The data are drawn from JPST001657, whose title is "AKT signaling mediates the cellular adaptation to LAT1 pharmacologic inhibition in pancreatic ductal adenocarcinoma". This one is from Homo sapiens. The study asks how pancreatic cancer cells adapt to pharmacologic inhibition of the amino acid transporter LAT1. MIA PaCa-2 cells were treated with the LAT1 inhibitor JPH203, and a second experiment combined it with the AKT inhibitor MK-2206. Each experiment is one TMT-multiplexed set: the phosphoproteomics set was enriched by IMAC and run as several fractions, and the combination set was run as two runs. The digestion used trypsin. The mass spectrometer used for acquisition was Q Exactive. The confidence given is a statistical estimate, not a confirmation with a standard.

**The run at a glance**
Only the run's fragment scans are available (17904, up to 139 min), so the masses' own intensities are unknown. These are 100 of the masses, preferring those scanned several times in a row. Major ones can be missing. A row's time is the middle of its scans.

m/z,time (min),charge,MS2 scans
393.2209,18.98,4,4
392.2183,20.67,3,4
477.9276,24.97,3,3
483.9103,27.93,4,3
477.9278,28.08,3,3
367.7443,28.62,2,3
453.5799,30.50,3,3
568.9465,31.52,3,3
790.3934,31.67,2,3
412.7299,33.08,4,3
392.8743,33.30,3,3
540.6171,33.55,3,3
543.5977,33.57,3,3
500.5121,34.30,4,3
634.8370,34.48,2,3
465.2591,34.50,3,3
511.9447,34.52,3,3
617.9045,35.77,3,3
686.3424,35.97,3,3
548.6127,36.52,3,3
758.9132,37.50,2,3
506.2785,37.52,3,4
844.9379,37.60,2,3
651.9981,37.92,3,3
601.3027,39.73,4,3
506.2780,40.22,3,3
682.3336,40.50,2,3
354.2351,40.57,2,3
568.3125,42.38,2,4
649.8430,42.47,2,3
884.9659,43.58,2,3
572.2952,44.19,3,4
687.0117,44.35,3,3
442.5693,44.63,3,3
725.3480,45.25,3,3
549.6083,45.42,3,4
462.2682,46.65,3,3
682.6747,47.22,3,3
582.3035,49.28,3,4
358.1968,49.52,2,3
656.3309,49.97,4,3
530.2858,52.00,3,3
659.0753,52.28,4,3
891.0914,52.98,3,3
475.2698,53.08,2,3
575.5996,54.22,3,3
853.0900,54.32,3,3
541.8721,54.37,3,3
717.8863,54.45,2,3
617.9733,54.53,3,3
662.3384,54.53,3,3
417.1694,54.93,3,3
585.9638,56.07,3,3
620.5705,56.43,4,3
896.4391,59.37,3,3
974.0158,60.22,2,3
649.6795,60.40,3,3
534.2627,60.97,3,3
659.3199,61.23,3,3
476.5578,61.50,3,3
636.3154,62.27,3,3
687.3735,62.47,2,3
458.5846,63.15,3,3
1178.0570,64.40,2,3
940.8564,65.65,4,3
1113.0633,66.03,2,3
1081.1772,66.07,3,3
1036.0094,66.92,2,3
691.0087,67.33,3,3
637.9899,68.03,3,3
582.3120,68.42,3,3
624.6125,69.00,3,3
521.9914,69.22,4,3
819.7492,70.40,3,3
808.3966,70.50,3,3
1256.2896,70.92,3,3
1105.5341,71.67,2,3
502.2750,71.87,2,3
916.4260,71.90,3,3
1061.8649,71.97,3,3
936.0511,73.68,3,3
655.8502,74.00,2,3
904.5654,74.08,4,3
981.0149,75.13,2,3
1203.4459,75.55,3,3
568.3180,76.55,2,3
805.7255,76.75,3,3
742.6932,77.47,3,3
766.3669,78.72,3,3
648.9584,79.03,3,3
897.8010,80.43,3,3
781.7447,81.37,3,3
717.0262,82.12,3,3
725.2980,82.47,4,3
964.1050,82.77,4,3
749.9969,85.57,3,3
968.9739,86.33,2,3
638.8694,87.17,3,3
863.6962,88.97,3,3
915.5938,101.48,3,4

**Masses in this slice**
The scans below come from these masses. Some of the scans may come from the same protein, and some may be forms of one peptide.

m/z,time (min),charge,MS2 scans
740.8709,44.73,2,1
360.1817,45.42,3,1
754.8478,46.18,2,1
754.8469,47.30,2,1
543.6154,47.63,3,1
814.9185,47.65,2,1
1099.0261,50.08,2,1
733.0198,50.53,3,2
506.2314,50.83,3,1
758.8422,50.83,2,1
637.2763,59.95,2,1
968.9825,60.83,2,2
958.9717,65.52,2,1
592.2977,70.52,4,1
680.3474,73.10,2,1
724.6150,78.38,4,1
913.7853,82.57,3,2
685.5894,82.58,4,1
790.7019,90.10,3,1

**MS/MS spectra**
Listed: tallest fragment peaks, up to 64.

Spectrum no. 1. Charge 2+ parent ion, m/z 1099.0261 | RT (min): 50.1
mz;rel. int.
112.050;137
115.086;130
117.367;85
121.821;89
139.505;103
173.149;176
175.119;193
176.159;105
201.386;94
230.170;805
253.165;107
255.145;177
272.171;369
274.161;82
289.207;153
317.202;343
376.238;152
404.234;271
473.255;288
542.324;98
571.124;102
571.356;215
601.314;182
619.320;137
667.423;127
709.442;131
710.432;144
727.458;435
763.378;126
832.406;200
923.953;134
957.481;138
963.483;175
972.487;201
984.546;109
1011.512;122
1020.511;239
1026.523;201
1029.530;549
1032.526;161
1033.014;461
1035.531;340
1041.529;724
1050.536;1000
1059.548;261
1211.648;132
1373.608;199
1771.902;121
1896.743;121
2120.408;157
Interpreted peaks: y1 +R = 175.119, y2 +P = 272.171, y6 = 727.458, b1 +[+229.1629]-S = 317.202, b2 +S = 404.234, b4 +SQ = 619.320, b6 +SG = 763.378, y2-NH3 = 255.145, y6-H2O = 709.442, y6-NH3 = 710.432, b3-H2O = 473.255, b4-H2O = 601.314, b7-H2O = 832.406, a1 = 289.207, a2 = 376.238, whole tag = 230.170
Match: [+229.1629]-SSSQSGSGPSS[+79.9663]PDSVLRPR (60%); else [+229.1629]-SSSQSGSGPS[+79.9663]SPDSVLRPR (15%); else [+229.1629]-SSSQSGS[+79.9663]GPSSPDSVLRPR (10%)
Source protein: Leucine-rich repeat and calponin homology domain-containing protein 4 (LRCH4, O75427)

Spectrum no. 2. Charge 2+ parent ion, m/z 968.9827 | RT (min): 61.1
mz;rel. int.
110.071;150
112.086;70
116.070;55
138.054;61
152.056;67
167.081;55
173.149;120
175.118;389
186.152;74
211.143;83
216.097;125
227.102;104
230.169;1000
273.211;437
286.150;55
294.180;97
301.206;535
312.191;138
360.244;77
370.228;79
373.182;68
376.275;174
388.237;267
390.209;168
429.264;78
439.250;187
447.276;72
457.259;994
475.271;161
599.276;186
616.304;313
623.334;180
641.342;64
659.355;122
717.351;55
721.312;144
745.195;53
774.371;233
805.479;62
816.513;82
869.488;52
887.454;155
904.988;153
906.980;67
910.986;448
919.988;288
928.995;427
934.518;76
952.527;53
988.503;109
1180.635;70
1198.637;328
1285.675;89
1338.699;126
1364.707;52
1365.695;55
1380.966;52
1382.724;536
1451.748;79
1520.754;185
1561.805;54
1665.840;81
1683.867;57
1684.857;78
Interpreted peaks: y1 +R = 175.118, y3 +SQ = 390.209, y5 +PE = 616.304, y6 +T = 717.351, y7 +G = 774.371, y8 +I = 887.454, y9 +T = 988.503, y11 +PL = 1198.637, y12 +S = 1285.675, y13 +P = 1382.724, b1 +[+229.1629]-A = 301.206, b2 +S = 388.237, y2-NH3 = 286.150, y3-NH3 = 373.182, y5-NH3 = 599.276, y11-H2O = 1180.635, y13-H2O = 1364.707, y13-NH3 = 1365.695, y14-H3PO4 = 1451.748, b2-H2O = 370.228, b3-H3PO4 = 457.259, b5-H3PO4 = 641.342, b5-H2O = 721.312, b8-H3PO4 = 952.527, a1 = 273.211, a2 = 360.244, precursor-H3PO4 2+ = 919.988, int(PL) = 211.143, int(SQ) = 216.097, int(PE) = 227.102, int(PLT-H2O) = 294.180, int(PLT) = 312.191, imm. R-NH3 = 112.086, whole tag = 230.169
Match: [+229.1629]-ASS[+79.9663]PSPLTIGTPESQR (99%)
Source protein: mRNA-decapping enzyme 1A (DCP1A, Q9NPI6)

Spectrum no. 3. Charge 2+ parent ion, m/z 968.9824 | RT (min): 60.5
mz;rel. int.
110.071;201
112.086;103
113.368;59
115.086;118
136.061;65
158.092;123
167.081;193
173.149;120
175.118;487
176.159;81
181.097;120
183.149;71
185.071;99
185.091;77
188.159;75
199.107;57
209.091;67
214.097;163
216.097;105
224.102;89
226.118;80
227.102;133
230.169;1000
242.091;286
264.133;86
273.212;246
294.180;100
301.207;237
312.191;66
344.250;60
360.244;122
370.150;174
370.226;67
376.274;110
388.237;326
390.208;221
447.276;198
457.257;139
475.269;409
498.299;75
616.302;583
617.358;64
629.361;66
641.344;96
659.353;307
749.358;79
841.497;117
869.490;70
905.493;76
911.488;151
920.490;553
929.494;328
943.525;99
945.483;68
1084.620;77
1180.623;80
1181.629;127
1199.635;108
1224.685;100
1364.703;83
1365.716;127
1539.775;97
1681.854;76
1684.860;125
Same precursor as scan 2. A modification may sit on another residue here, which would move the fragments between the two sites. Recurring here: scan 2's b1, b2, y1, y3 and y5.
Interpreted peaks: y1 +R = 175.118, y3 +SQ = 390.208, y5 +PE = 616.302, b1 +[+229.1629]-A = 301.207, b2 +S = 388.237, b3 +S = 475.269, b5 +PS = 659.353, b7 +PL = 869.490, y1-NH3 = 158.092, y11-H3PO4 = 1180.623, y13-H3PO4 = 1364.703, b2-H2O = 370.226, b3-H2O = 457.257, b5-H2O = 641.344, a1 = 273.212, a2 = 360.244, a3 = 447.276, a7 = 841.497, int(PLT-H2O) = 294.180, int(PLT) = 312.191, imm. R-NH3 = 112.086, whole tag = 230.169, y13-H3PO4 13C = 1365.716
Match: [+229.1629]-ASSPSPLTIGT[+79.9663]PESQR (75%); else [+229.1629]-ASSPSPLT[+79.9663]IGTPESQR (25%)
Source protein: mRNA-decapping enzyme 1A (DCP1A, Q9NPI6)

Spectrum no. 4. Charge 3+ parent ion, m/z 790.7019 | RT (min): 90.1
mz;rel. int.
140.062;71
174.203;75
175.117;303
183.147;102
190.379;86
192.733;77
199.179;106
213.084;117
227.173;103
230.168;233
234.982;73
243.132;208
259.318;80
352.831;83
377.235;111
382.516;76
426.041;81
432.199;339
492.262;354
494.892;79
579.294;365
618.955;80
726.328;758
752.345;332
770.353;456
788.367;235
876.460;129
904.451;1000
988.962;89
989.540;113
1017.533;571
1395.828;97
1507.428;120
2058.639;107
Interpreted peaks: y1 +R = 175.117, y3 +PC[+57.0215] = 432.199, b1 +[+229.1629]-F = 377.235, b2 +D = 492.262, b3 +S = 579.294, b6 +PDL = 904.451, b7 +L = 1017.533, y7-H3PO4 = 770.353, a6 = 876.460, a7 = 989.540, int(LL-CO) = 199.179, int(PD) = 213.084, int(LL) = 227.173, int(LE) = 243.132, whole tag = 230.168
Match: [+229.1629]-FDSPDLLLEAGDPATS[+79.9663]PC[+57.0215]R (75%); else [+229.1629]-FDSPDLLLEAGDPAT[+79.9663]SPC[+57.0215]R (15%)
Source protein: F-box/WD repeat-containing protein 5 (FBXW5, Q969U6)

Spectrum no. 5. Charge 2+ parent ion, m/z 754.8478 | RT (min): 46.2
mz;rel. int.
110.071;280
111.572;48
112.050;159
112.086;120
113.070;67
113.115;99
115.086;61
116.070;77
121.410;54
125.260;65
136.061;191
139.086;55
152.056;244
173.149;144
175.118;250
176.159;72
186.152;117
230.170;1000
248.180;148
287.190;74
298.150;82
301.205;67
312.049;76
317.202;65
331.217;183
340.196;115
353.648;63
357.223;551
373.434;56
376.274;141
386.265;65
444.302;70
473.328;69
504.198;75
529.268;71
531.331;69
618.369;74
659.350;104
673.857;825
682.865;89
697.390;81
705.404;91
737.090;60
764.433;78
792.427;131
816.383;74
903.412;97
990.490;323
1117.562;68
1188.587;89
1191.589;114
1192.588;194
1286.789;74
Interpreted peaks: y1 +R = 175.118, b1 +[+229.1629]-T = 331.217, b2 +L = 444.302, b3 +S = 531.331, b4 +S = 618.369, b5 +S = 705.404, b6 +S = 792.427, y3-H3PO4 = 357.223, b8-CH4SO = 990.490, a6 = 764.433, imm. R-NH3 = 112.086, whole tag = 230.170
Match: [+229.1629]-TLSSSSM[+15.9949]DLS[+79.9663]R (98%)
Source protein: Kinesin light chain 2 (KLC2, Q9H0B6)

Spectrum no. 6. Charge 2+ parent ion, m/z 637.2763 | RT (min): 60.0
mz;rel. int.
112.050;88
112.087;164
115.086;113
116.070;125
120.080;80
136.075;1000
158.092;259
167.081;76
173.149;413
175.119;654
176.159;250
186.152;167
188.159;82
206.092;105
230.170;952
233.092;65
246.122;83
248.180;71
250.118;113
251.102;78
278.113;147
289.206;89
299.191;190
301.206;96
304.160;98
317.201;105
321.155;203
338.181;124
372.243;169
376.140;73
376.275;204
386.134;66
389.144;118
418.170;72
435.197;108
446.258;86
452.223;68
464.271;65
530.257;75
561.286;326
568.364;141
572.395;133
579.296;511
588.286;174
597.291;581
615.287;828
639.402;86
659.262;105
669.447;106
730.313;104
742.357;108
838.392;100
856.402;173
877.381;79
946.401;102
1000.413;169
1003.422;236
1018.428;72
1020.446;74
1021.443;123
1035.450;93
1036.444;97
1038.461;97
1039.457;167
Interpreted peaks: y1 +R = 175.119, y2 +Y = 338.181, y3 +N = 452.223, y4 +Y = 615.287, y5 +D = 730.313, y6 +F = 877.381, b3 +[+229.1629]-S[+79.9663]FD = 659.262, y1-NH3 = 158.092, y2-NH3 = 321.155, y3-NH3 = 435.197, b2-H3PO4 = 446.258, b3-H3PO4 = 561.286, b5-H3PO4 = 838.392, precursor-H3PO4 2+ = 588.286, imm. R-NH3 = 112.087, imm. F = 120.080, imm. Y = 136.075, whole tag = 230.170
Match: [+229.1629]-S[+79.9663]FDYNYR (99%)
Source protein: Serine/arginine-rich splicing factor 10 (SRSF10, O75494)

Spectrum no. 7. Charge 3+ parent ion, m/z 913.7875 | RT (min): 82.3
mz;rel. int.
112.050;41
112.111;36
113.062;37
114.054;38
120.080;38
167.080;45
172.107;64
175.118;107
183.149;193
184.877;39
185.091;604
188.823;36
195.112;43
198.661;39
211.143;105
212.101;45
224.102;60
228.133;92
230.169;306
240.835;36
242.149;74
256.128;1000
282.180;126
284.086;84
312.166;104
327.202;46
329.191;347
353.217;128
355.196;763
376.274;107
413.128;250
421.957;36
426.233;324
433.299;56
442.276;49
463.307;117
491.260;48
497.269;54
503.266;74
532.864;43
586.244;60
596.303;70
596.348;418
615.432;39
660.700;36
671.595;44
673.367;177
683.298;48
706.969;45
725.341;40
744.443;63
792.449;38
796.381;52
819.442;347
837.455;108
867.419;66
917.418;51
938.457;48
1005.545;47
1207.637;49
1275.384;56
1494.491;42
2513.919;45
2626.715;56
Interpreted peaks: y1 +R = 175.118, y3 +PG = 329.191, y4 +L = 442.276, y6 +PG = 596.348, y9 +PGS = 837.455, y19 2+ = 917.418, b1 +[+42.0106]-A = 114.054, b2 +A = 185.091, b3 +A = 256.128, b4 +V = 355.196, b5 +A = 426.233, b6 +A = 497.269, y3-NH3 = 312.166, y9-H2O = 819.442, y11-H3PO4 = 1005.545, y13-H3PO4 = 1207.637, b2-H2O = 167.080, a3 = 228.133, a4 = 327.202, int(PL-CO) = 183.149, int(PL) = 211.143, int(AAV) = 242.149, int(APL) = 282.180, int(AAPL) = 353.217
Match: [+42.0106]-AAAVAAPLAAGGEEAAATTS[+79.9663]VPGSPGLPGR (60%); else [+42.0106]-AAAVAAPLAAGGEEAAATTSVPGS[+79.9663]PGLPGR (25%)
Source protein: Leucine-rich repeat and calponin homology domain-containing protein 4 (LRCH4, O75427)

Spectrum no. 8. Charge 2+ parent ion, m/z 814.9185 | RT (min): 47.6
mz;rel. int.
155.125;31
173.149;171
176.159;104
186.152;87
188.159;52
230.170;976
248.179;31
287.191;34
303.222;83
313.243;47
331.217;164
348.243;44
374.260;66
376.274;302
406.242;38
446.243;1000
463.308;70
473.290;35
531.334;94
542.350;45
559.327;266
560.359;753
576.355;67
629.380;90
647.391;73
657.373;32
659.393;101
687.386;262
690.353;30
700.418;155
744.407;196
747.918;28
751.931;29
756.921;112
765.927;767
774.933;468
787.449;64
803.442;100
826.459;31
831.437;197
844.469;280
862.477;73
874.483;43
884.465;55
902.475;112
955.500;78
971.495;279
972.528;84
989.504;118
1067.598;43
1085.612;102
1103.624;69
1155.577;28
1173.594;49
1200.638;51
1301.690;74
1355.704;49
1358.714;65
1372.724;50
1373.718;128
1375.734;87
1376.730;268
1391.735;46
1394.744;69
Interpreted peaks: y1 +K[+229.1629] = 376.274, y2 +S = 463.308, y3 +P = 560.359, b1 +[+229.1629]-T = 331.217, b2 +D = 446.243, b3 +L = 559.327, b4 +Q = 687.386, b5 +G = 744.407, b6 +S = 831.437, b7 +A = 902.475, y3-H2O = 542.350, y4-H3PO4 = 629.380, y5-H3PO4 = 700.418, y6-H3PO4 = 787.449, y7-H3PO4 = 844.469, y8-H3PO4 = 972.528, y9-H3PO4 = 1085.612, y10-H3PO4 = 1200.638, b7-H2O = 884.465, b8-H3PO4 = 971.495, b10-H3PO4 = 1155.577, a1 = 303.222, a3 = 531.334, a4 = 659.393, a6 = 803.442, a7 = 874.483, precursor-H3PO4 2+ = 765.927, whole tag = 230.170
Match: [+229.1629]-TDLQGSAS[+79.9663]PSK[+229.1629] (99%)
Source protein: Phosphofurin acidic cluster sorting protein 1 (PACS1, Q6VY07)

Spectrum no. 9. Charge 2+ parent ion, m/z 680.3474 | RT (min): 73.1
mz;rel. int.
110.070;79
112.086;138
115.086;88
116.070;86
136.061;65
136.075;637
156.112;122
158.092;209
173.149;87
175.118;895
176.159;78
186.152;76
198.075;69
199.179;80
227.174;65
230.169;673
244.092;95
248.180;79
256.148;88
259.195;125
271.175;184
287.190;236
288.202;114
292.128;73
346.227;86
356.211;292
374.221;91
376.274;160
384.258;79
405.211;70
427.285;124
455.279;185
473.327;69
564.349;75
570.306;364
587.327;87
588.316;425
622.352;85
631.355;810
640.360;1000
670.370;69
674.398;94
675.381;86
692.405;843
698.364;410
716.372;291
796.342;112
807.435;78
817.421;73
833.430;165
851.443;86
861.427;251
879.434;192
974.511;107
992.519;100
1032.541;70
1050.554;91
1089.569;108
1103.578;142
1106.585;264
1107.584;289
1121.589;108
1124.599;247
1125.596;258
Interpreted peaks: y1 +R = 175.118, y2 +L = 288.202, y4 +YL = 564.349, y5 +Q = 692.405, y6 +D = 807.435, b1 +[+229.1629]-G = 287.190, b5 = 796.342, y1-NH3 = 158.092, y2-NH3 = 271.175, y3-NH3 = 384.258, y5-NH3 = 675.381, b2-H3PO4 = 356.211, b3-H3PO4 = 455.279, b4-H3PO4 = 570.306, b5-H3PO4 = 698.364, b6-H3PO4 = 861.427, b7-H3PO4 = 974.511, a1 = 259.195, precursor-H3PO4 2+ = 631.355, int(LL-CO) = 199.179, int(LL) = 227.174, int(DQ) = 244.092, int(QY) = 292.128, int(QYL) = 405.211, imm. R-NH3 = 112.086, imm. Y = 136.075, whole tag = 230.169
Match: [+229.1629]-GS[+79.9663]VDQYLLR (99%)
Source protein: E3 ubiquitin-protein ligase RNF169 (RNF169, Q8NCN4)

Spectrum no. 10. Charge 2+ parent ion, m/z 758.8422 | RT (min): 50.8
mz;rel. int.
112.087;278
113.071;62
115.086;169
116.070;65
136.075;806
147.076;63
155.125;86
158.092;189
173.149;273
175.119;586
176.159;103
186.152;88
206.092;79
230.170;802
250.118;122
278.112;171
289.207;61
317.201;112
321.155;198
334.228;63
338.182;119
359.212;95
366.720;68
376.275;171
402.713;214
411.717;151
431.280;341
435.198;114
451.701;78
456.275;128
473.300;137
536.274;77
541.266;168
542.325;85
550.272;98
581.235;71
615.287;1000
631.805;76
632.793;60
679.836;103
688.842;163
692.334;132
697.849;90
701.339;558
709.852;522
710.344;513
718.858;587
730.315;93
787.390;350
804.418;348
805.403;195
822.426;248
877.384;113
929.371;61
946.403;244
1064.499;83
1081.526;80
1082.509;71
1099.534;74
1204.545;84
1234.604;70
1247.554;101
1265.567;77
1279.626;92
Against scan 6, this peptide measures about 243.13 Da heavier. Shared peaks include scan 6's y1, y2, y4, y5 and y6.
Interpreted peaks: y1 +R = 175.119, y2 +Y = 338.182, y4 +YN = 615.287, y5 +D = 730.315, y6 +F = 877.384, b1 +[+229.1629]-S = 317.201, b2 +R = 473.300, b5 2+ +S[+79.9663]FD = 451.701, y1-NH3 = 158.092, y2-NH3 = 321.155, y3-NH3 = 435.198, y7-H3PO4 = 946.403, b2-NH3 = 456.275, b3-H3PO4 = 542.325, b5-H3PO4 = 804.418, b5-H3PO4 2+ = 402.713, b7-H3PO4 = 1081.526, b7-H3PO4 2+ = 541.266, a1 = 289.207, precursor-H3PO4 2+ = 709.852, int(YN-CO) = 250.118, int(YN) = 278.112, imm. R-NH3 = 112.087, imm. Y = 136.075, whole tag = 230.170
Match: [+229.1629]-SRS[+79.9663]FDYNYR (99%)
Source protein: Serine/arginine-rich splicing factor 10 (SRSF10, O75494)

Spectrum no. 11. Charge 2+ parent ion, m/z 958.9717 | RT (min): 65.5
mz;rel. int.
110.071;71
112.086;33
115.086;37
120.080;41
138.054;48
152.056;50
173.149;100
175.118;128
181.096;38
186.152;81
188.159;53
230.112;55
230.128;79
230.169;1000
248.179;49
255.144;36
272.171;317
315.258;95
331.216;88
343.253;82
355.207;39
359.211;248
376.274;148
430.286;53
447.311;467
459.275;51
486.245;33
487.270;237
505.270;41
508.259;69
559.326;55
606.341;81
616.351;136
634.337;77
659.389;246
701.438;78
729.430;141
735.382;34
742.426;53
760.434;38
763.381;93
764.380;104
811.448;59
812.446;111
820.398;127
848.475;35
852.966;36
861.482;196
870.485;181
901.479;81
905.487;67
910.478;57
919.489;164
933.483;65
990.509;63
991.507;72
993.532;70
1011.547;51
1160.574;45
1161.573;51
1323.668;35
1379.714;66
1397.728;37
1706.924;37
Interpreted peaks: y1 +K[+229.1629] = 376.274, y2 +A = 447.311, y4 +PD = 659.389, b1 +[+229.1629]-E = 359.211, b2 +Q = 487.270, b3 +F = 634.337, b4 +E = 763.381, b5 +G = 820.398, b6 +L = 933.483, b7 +G = 990.509, y2-NH3 = 430.286, y5-H3PO4 = 742.426, b9-H3PO4 = 1160.574, a1 = 331.216, a2 = 459.275, a3 = 606.341, a4 = 735.382, a6 = 905.487, imm. F = 120.080, whole tag = 230.169, b7 13C = 991.507, b9-H3PO4 13C = 1161.573
Match: [+229.1629]-EQFEGLGST[+79.9663]PDAK[+229.1629] (60%); else [+229.1629]-EQFEGLGS[+79.9663]TPDAK[+229.1629] (40%)
Source protein: E3 ubiquitin-protein ligase RNF169 (RNF169, Q8NCN4)

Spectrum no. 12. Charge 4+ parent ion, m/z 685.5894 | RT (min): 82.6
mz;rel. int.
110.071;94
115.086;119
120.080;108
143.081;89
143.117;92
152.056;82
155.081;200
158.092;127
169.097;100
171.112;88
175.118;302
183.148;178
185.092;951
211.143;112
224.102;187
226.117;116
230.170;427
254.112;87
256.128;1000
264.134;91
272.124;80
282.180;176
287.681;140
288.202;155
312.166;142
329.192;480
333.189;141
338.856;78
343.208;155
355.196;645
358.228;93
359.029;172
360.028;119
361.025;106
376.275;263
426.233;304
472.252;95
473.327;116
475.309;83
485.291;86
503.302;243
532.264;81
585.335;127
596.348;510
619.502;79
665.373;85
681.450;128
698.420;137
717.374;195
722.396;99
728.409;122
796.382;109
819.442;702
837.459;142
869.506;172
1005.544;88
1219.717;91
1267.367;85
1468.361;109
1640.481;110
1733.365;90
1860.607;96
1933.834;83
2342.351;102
Interpreted peaks: y1 +R = 175.118, y3 +PG = 329.192, y6 +PGL = 596.348, b2 +[+42.0106]-AA = 185.092, b3 +A = 256.128, b4 +V = 355.196, b5 +A = 426.233, y1-NH3 = 158.092, y3-NH3 = 312.166, y7-H3PO4 = 665.373, y7-H3PO4 2+ = 333.189, y8-H3PO4 = 722.396, y9-H3PO4 = 819.442, y11-H3PO4 = 1005.544, int(AA-CO) = 115.086, int(AA) = 143.081, int(AV-CO) = 143.117, int(PG) = 155.081, int(AP) = 169.097, int(AV) = 171.112, int(PL-CO) = 183.148, int(PL) = 211.143, int(EAA-H2O) = 254.112, int(EAA) = 272.124, int(APL) = 282.180
Match: [+42.0106]-AAAVAAPLAAGGEEAAATTSVPGS[+79.9663]PGLPGR (90%)
Source protein: Leucine-rich repeat and calponin homology domain-containing protein 4 (LRCH4, O75427)

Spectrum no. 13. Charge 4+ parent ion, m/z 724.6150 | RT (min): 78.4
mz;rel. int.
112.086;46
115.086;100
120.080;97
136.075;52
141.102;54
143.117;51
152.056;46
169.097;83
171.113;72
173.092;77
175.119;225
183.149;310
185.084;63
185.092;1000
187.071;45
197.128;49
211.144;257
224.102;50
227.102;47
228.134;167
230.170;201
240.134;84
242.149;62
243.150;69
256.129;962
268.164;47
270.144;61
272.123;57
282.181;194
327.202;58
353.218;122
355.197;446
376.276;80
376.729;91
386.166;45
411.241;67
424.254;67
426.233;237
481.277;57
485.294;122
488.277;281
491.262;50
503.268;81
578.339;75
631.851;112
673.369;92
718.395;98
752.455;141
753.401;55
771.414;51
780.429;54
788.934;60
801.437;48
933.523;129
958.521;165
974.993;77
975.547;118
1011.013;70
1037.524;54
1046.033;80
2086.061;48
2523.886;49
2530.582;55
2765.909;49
Against scan 12, this peptide measures about 156.10 Da heavier. Recurring here: that scan's b2, b3, b4, b5 and y1. Shifted by that mass: that scan's y3 to 485.294 (y4 here), y6 to 752.455 (y7 here).
Interpreted peaks: y1 +R = 175.119, y4 +PGR = 485.294, y4 2+ = 243.150, y7 +PGL = 752.455, y7 2+ = 376.729, b2 +[+42.0106]-AA = 185.092, b3 +A = 256.129, b4 +V = 355.197, b5 +A = 426.233, y8-H3PO4 2+ = 411.241, y10-H3PO4 = 975.547, y10-H3PO4 2+ = 488.277, y13-H3PO4 2+ = 631.851, y17-H3PO4 2+ = 788.934, y21-H3PO4 2+ = 974.993, y23-H3PO4 2+ = 1046.033, a3 = 228.134, a4 = 327.202, int(AP-CO) = 141.102, int(AV-CO) = 143.117, int(AP) = 169.097, int(AV) = 171.113, int(AT) = 173.092, int(PL-CO) = 183.149, int(GE) = 187.071, int(VP) = 197.128, int(PL) = 211.144, int(AAP) = 240.134, int(AAV) = 242.149, int(PGL) = 268.164, int(EAA) = 272.123, int(APL) = 282.181, int(AAPL) = 353.218, int(PGLPGR) = 578.339, imm. R-NH3 = 112.086
Match: [+42.0106]-AAAVAAPLAAGGEEAAATTSVPGS[+79.9663]PGLPGRR (90%)
Source protein: Leucine-rich repeat and calponin homology domain-containing protein 4 (LRCH4, O75427)

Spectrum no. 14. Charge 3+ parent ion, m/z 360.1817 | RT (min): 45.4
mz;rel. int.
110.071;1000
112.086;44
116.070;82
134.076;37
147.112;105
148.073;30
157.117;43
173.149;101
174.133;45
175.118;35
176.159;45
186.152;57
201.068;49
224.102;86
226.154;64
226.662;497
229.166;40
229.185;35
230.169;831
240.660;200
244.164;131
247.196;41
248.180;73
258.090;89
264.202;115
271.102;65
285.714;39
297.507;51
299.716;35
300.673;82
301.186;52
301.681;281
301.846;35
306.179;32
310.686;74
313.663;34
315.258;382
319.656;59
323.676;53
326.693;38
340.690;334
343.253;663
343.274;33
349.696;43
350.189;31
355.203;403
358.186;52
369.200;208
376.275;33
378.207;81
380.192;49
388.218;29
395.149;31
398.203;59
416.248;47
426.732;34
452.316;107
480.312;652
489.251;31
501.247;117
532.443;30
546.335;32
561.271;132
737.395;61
Interpreted peaks: no assignments
Match: no peptide assigned

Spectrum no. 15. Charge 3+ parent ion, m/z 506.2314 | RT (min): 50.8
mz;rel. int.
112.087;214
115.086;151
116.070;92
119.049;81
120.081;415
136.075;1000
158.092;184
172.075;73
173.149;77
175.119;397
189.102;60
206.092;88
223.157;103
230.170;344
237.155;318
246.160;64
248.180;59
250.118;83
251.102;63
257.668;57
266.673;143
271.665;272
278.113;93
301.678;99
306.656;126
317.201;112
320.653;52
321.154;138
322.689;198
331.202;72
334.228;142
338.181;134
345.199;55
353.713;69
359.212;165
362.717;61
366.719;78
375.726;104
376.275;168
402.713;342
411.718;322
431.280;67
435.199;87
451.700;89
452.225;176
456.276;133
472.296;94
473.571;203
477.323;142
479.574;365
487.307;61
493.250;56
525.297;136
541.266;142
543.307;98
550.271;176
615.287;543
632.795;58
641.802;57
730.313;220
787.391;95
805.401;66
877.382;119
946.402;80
The same neutral mass as scan 10, in a different charge state and at about the same time. Shared peaks include that scan's b1, b5 2+, y1, y2, y4, y5 and y6.
Interpreted peaks: y1 +R = 175.119, y2 +Y = 338.181, y3 +N = 452.225, y4 +Y = 615.287, y5 +D = 730.313, y6 +F = 877.382, b1 +[+229.1629]-S = 317.201, b2 2+ +R = 237.155, b3 2+ +S[+79.9663] = 320.653, b5 2+ +FD = 451.700, y1-NH3 = 158.092, y2-NH3 = 321.154, y3-NH3 = 435.199, y7-H3PO4 = 946.402, b2-NH3 = 456.276, b3-H3PO4 2+ = 271.665, b4-H3PO4 2+ = 345.199, b5-H3PO4 2+ = 402.713, b7-H3PO4 2+ = 541.266, precursor-H3PO4 3+ = 473.571, int(YN-CO) = 250.118, int(YN) = 278.113, imm. R-NH3 = 112.087, imm. F = 120.081, imm. Y = 136.075, whole tag = 230.170
Match: [+229.1629]-SRS[+79.9663]FDYNYR (99%)
Source protein: Serine/arginine-rich splicing factor 10 (SRSF10, O75494)

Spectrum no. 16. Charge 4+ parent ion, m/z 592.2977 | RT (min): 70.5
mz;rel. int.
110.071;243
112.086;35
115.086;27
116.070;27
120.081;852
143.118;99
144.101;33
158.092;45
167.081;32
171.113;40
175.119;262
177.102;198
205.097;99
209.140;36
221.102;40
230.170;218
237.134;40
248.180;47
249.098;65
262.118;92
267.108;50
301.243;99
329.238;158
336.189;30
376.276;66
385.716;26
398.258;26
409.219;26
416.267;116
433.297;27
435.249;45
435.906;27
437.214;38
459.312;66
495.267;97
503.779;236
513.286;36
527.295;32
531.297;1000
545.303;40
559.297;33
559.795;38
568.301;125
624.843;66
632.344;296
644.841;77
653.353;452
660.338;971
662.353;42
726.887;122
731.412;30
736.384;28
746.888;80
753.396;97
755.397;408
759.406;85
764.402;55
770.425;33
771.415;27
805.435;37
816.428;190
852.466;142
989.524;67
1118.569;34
Interpreted peaks: y1 +R = 175.119, y4 +EQI = 545.303, b1 +[+229.1629]-V = 329.238, b2 +S = 416.267, b3 +D = 531.297, b4 +E = 660.338, b5 +V = 759.406, b6 +G = 816.428, y1-NH3 = 158.092, y4-H2O = 527.295, y6-H3PO4 = 770.425, y6-H3PO4 2+ = 385.716, y7-H3PO4 2+ = 435.249, y8-H3PO4 2+ = 503.779, y9-H3PO4 2+ = 568.301, y10-H3PO4 2+ = 624.843, y11-H3PO4 2+ = 653.353, y12-H3PO4 2+ = 726.887, y13-H3PO4 2+ = 755.397, b2-H2O = 398.258, b3-H2O = 513.286, a1 = 301.243, a4 = 632.344, a5 = 731.412, int(GL-CO) = 143.118, int(GL) = 171.113, int(GF-CO) = 177.102, int(GF) = 205.097, int(HV-CO) = 209.140, int(HV) = 237.134, int(EH-H2O) = 249.098, int(GFG) = 262.118, int(EH) = 267.108, int(GLEH) = 437.214, imm. H = 110.071, imm. R-NH3 = 112.086, imm. F = 120.081, whole tag = 230.170
Match: [+229.1629]-VSDEVGFGLEHVS[+79.9663]REQIR (99%)
Source protein: Phosphofurin acidic cluster sorting protein 1 (PACS1, Q6VY07)

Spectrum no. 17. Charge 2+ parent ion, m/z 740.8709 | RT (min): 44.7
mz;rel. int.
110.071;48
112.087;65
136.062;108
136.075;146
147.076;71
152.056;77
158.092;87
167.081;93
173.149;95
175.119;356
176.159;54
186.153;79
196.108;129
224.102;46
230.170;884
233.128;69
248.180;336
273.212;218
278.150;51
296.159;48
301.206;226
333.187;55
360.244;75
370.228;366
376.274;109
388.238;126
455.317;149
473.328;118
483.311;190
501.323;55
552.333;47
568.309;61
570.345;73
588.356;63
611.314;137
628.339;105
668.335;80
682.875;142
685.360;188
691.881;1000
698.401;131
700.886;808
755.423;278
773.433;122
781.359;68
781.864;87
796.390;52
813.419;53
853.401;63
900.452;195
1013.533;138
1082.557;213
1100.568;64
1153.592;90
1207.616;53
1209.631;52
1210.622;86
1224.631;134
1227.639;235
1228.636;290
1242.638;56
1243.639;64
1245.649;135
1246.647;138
Interpreted peaks: y1 +R = 175.119, y3 +AS = 333.187, y6 +PPT = 628.339, y7 +G = 685.360, y8 +Q = 813.419, y9 +S = 900.452, y10 +I = 1013.533, b1 +[+229.1629]-A = 301.206, b6 = 853.401, y1-NH3 = 158.092, y6-NH3 = 611.314, y11-H3PO4 = 1082.557, b2-H3PO4 = 370.228, b3-H3PO4 = 483.311, b4-H3PO4 = 570.345, b5-H3PO4 = 698.401, b6-H3PO4 = 755.423, a1 = 273.212, precursor-H3PO4 2+ = 691.881, int(PPT-H2O) = 278.150, int(PPT) = 296.159, imm. R-NH3 = 112.087, whole tag = 230.170
Match: [+229.1629]-AS[+79.9663]ISQGPPTASR (95%)
Source protein: Dedicator of cytokinesis protein 6 (DOCK6, Q96HP0)

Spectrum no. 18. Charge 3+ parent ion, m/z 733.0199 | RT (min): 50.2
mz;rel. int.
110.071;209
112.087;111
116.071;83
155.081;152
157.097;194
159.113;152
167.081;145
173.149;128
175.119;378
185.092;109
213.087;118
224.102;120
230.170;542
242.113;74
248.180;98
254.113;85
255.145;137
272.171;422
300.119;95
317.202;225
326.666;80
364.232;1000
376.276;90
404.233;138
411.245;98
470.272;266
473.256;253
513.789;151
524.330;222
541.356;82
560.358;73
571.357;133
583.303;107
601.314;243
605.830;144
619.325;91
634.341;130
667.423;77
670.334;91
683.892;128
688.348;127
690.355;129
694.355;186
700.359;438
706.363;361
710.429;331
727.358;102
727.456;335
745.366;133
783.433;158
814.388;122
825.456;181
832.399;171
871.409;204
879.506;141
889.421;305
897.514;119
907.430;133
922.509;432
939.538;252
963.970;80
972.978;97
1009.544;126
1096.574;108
Interpreted peaks: y1 +R = 175.119, y2 +P = 272.171, y4 +LR = 541.356, y6 +SV = 727.456, y6 2+ = 364.232, y8 +PD = 939.538, y8 2+ = 470.272, y9 2+ +S = 513.789, y11 2+ +PS = 605.830, y12 2+ +G = 634.341, y14 2+ +GS = 706.363, b1 +[+229.1629]-S = 317.202, b2 +S = 404.233, b4 +SQ = 619.325, y2-NH3 = 255.145, y3-NH3 = 411.245, y4-NH3 = 524.330, y6-NH3 = 710.429, y7-NH3 = 825.456, y8-NH3 = 922.509, y9-NH3 = 1009.544, y10-NH3 = 1096.574, b3-H2O = 473.256, b4-H2O = 601.314, b5-H3PO4 = 688.348, b6-H3PO4 = 745.366, b7-H3PO4 = 832.399, b8-H3PO4 = 889.421, precursor-H3PO4 3+ = 700.359, int(GP) = 155.081, int(PS-CO) = 157.097, int(PS-H2O) = 167.081, int(PS) = 185.092, int(PD) = 213.087, int(SGP-H2O) = 224.102, int(SGP) = 242.113, int(SPD) = 300.119, imm. R-NH3 = 112.087, whole tag = 230.170
Match: [+229.1629]-SSSQS[+79.9663]GSGPSSPDSVLRPR (65%); else [+229.1629]-SSSQSGS[+79.9663]GPSSPDSVLRPR (30%)
Source protein: Leucine-rich repeat and calponin homology domain-containing protein 4 (LRCH4, O75427)

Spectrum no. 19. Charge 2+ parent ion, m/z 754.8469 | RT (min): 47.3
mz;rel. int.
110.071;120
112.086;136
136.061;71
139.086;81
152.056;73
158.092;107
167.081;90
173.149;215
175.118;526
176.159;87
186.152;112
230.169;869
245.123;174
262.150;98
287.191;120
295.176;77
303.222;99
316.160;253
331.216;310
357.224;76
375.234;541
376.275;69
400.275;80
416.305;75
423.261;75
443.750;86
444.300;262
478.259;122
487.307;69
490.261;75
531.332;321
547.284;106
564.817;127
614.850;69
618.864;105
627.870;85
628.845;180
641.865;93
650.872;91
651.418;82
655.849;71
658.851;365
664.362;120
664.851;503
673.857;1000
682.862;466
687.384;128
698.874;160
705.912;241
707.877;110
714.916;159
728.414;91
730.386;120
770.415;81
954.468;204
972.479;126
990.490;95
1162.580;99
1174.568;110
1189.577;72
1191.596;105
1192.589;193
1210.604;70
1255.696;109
Interpreted peaks: y1 +R = 175.118, y2 +S = 262.150, y3 +L = 375.234, y4 +D = 490.261, b1 +[+229.1629]-T = 331.216, b2 +L = 444.300, b3 +S = 531.332, y1-NH3 = 158.092, y2-NH3 = 245.123, y3-H2O = 357.224, b5-H3PO4 = 687.384, a1 = 303.222, a2 = 416.305, imm. R-NH3 = 112.086, whole tag = 230.169
Match: [+229.1629]-TLSSS[+79.9663]SM[+15.9949]DLSR (45%); else [+229.1629]-TLSS[+79.9663]SSM[+15.9949]DLSR (40%); else [+229.1629]-TLSSSS[+79.9663]M[+15.9949]DLSR (10%)
Source protein: Kinesin light chain 2 (KLC2, Q9H0B6)

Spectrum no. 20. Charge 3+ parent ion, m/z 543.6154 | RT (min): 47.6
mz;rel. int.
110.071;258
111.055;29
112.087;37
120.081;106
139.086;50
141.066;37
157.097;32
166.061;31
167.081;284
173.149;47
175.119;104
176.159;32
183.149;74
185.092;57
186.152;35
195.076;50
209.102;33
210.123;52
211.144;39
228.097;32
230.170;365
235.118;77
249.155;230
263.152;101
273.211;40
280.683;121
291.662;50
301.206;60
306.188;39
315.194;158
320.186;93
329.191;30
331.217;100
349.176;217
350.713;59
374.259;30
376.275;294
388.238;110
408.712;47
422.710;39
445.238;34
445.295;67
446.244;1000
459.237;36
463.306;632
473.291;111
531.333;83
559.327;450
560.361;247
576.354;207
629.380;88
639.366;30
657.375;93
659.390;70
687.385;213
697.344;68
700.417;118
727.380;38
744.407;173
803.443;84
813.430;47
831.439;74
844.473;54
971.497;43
Same neutral mass as scan 8, in a different charge state and at about the same time. Shared peaks include that scan's b2, b3, b4, b5, b6, y1, y2 and y3.
Interpreted peaks: y1 +K[+229.1629] = 376.275, y2 +S = 463.306, y3 +P = 560.361, y3 2+ = 280.683, b1 +[+229.1629]-T = 331.217, b2 +D = 446.244, b3 +L = 559.327, b4 +Q = 687.385, b5 +G = 744.407, b6 +S = 831.439, y2-H2O = 445.295, y4-H3PO4 = 629.380, y4-H3PO4 2+ = 315.194, y5-H3PO4 = 700.417, y5-H3PO4 2+ = 350.713, y7-H3PO4 = 844.473, b5-NH3 = 727.380, b6-H2O = 813.430, b8-H3PO4 = 971.497, a3 = 531.333, a4 = 659.390, a6 = 803.443, int(PS-CO) = 157.097, int(PS-H2O) = 167.081, int(PS) = 185.092, whole tag = 230.170
Match: [+229.1629]-TDLQGSAS[+79.9663]PSK[+229.1629] (99%)
Source protein: Phosphofurin acidic cluster sorting protein 1 (PACS1, Q6VY07)

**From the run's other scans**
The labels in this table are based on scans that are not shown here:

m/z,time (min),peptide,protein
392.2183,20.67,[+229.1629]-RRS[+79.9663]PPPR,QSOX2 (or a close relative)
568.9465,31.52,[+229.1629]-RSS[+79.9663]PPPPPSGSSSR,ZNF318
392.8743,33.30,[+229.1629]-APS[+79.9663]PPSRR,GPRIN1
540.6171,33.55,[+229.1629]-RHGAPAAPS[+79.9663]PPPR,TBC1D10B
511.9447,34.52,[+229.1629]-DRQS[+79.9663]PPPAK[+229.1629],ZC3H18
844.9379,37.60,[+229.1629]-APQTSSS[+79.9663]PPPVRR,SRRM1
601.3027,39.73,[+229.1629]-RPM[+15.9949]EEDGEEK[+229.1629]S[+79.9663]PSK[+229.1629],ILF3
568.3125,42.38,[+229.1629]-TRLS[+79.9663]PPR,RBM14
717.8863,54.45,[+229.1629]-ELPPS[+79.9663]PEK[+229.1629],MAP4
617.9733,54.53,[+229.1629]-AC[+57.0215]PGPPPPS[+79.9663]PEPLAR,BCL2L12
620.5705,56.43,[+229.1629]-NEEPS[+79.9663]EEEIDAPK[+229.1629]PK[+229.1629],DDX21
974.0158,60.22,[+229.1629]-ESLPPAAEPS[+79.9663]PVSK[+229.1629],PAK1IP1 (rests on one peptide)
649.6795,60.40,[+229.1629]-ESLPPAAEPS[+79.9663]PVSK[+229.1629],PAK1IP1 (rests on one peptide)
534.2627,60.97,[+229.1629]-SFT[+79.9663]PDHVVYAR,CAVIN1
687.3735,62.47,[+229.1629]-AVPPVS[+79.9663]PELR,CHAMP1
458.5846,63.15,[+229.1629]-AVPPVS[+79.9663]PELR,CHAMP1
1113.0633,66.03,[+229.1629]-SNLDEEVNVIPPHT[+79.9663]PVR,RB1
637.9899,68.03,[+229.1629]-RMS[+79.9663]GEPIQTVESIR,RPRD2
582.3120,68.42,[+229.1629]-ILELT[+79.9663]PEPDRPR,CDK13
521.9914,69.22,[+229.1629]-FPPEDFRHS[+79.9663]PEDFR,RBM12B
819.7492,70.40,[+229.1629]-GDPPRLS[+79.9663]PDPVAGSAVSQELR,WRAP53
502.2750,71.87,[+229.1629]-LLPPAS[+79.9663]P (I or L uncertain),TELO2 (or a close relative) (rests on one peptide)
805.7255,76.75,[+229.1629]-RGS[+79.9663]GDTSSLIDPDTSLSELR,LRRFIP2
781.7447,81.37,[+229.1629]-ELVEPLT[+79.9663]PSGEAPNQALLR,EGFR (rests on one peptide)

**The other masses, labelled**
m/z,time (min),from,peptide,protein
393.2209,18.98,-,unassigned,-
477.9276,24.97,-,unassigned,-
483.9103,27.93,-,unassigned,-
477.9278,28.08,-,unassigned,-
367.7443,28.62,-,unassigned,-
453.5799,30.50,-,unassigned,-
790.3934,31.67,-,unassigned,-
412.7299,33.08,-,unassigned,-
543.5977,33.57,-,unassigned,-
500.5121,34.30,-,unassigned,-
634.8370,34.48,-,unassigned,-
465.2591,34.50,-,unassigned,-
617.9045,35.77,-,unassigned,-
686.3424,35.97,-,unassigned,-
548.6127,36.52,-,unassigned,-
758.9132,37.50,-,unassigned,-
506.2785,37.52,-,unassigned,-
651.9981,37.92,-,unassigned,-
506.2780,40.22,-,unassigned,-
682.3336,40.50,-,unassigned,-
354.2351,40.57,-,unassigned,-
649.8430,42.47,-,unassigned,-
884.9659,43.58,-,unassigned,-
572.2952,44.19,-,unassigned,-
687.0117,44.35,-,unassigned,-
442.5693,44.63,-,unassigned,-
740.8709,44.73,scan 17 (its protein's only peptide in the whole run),[+229.1629]-AS[+79.9663]ISQGPPTASR,DOCK6 (rests on one peptide)
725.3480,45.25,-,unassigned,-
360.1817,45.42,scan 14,unassigned,-
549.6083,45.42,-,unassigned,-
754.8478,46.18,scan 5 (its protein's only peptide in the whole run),[+229.1629]-TLSSSSM[+15.9949]DLS[+79.9663]R,KLC2 (rests on one peptide)
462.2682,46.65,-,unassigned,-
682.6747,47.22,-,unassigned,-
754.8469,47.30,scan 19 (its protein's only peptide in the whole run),[+229.1629]-TLSSS[+79.9663]SM[+15.9949]DLSR (site uncertain),KLC2 (rests on one peptide)
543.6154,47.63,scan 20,[+229.1629]-TDLQGSAS[+79.9663]PSK[+229.1629],PACS1
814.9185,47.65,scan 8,[+229.1629]-TDLQGSAS[+79.9663]PSK[+229.1629],PACS1
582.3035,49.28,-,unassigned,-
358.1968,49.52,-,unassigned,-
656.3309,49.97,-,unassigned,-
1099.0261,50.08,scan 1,[+229.1629]-SSSQSGSGPSS[+79.9663]PDSVLRPR (site uncertain),LRCH4
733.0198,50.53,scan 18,[+229.1629]-SSSQS[+79.9663]GSGPSSPDSVLRPR (site uncertain),LRCH4
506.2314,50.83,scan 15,[+229.1629]-SRS[+79.9663]FDYNYR,SRSF10
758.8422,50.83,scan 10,[+229.1629]-SRS[+79.9663]FDYNYR,SRSF10
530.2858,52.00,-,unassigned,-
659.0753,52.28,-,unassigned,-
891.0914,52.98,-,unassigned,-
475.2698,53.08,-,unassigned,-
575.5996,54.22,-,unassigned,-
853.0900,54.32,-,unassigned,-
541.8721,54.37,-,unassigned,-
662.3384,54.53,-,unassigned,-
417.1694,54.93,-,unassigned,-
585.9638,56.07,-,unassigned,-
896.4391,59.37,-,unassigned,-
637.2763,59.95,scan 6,[+229.1629]-S[+79.9663]FDYNYR,SRSF10
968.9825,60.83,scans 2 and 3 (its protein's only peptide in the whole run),[+229.1629]-ASS[+79.9663]PSPLTIGTPESQR,DCP1A (rests on one peptide)
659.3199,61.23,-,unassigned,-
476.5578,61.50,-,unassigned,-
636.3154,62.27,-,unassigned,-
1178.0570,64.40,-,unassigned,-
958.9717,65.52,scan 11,[+229.1629]-EQFEGLGST[+79.9663]PDAK[+229.1629] (site uncertain),RNF169
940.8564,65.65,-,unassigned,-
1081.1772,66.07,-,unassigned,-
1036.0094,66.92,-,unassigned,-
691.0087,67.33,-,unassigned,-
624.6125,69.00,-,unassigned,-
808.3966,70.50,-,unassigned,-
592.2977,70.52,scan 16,[+229.1629]-VSDEVGFGLEHVS[+79.9663]REQIR,PACS1
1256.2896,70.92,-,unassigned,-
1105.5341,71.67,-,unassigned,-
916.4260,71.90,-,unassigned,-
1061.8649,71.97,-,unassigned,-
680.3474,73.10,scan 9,[+229.1629]-GS[+79.9663]VDQYLLR,RNF169
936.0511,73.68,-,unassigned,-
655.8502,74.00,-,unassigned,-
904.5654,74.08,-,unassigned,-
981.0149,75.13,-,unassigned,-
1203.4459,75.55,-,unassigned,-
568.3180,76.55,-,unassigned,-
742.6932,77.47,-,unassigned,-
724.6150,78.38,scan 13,[+42.0106]-AAAVAAPLAAGGEEAAATTSVPGS[+79.9663]PGLPGRR,LRCH4
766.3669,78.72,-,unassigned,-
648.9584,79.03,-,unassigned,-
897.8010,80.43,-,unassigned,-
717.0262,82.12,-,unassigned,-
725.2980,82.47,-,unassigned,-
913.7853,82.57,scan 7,[+42.0106]-AAAVAAPLAAGGEEAAATTS[+79.9663]VPGSPGLPGR (site uncertain),LRCH4
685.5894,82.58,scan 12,[+42.0106]-AAAVAAPLAAGGEEAAATTSVPGS[+79.9663]PGLPGR,LRCH4
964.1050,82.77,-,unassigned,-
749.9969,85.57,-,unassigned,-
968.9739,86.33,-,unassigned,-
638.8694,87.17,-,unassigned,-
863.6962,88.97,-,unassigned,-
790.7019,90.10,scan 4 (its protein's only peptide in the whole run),[+229.1629]-FDSPDLLLEAGDPATS[+79.9663]PC[+57.0215]R (site uncertain),FBXW5 (rests on one peptide)
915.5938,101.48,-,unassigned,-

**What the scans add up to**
- Scans 1, 7, 12, 13 and 18: 3 peptides of Leucine-rich repeat and calponin homology domain-containing protein 4 (LRCH4, O75427). These scans cover residues 2-32 and 511-529 of its 683 residues.
- Scans 6, 10 and 15: 2 peptides of Serine/arginine-rich splicing factor 10 (SRSF10, O75494). These scans cover residues 131-139 of its 262 residues.
- Scans 8, 16 and 20: 2 peptides of Phosphofurin acidic cluster sorting protein 1 (PACS1, Q6VY07). These scans cover residues 343-360 and 488-498 of its 963 residues.
- Scans 9 and 11: 2 peptides of E3 ubiquitin-protein ligase RNF169 (RNF169, Q8NCN4). These scans cover residues 546-558 and 692-700 of its 708 residues.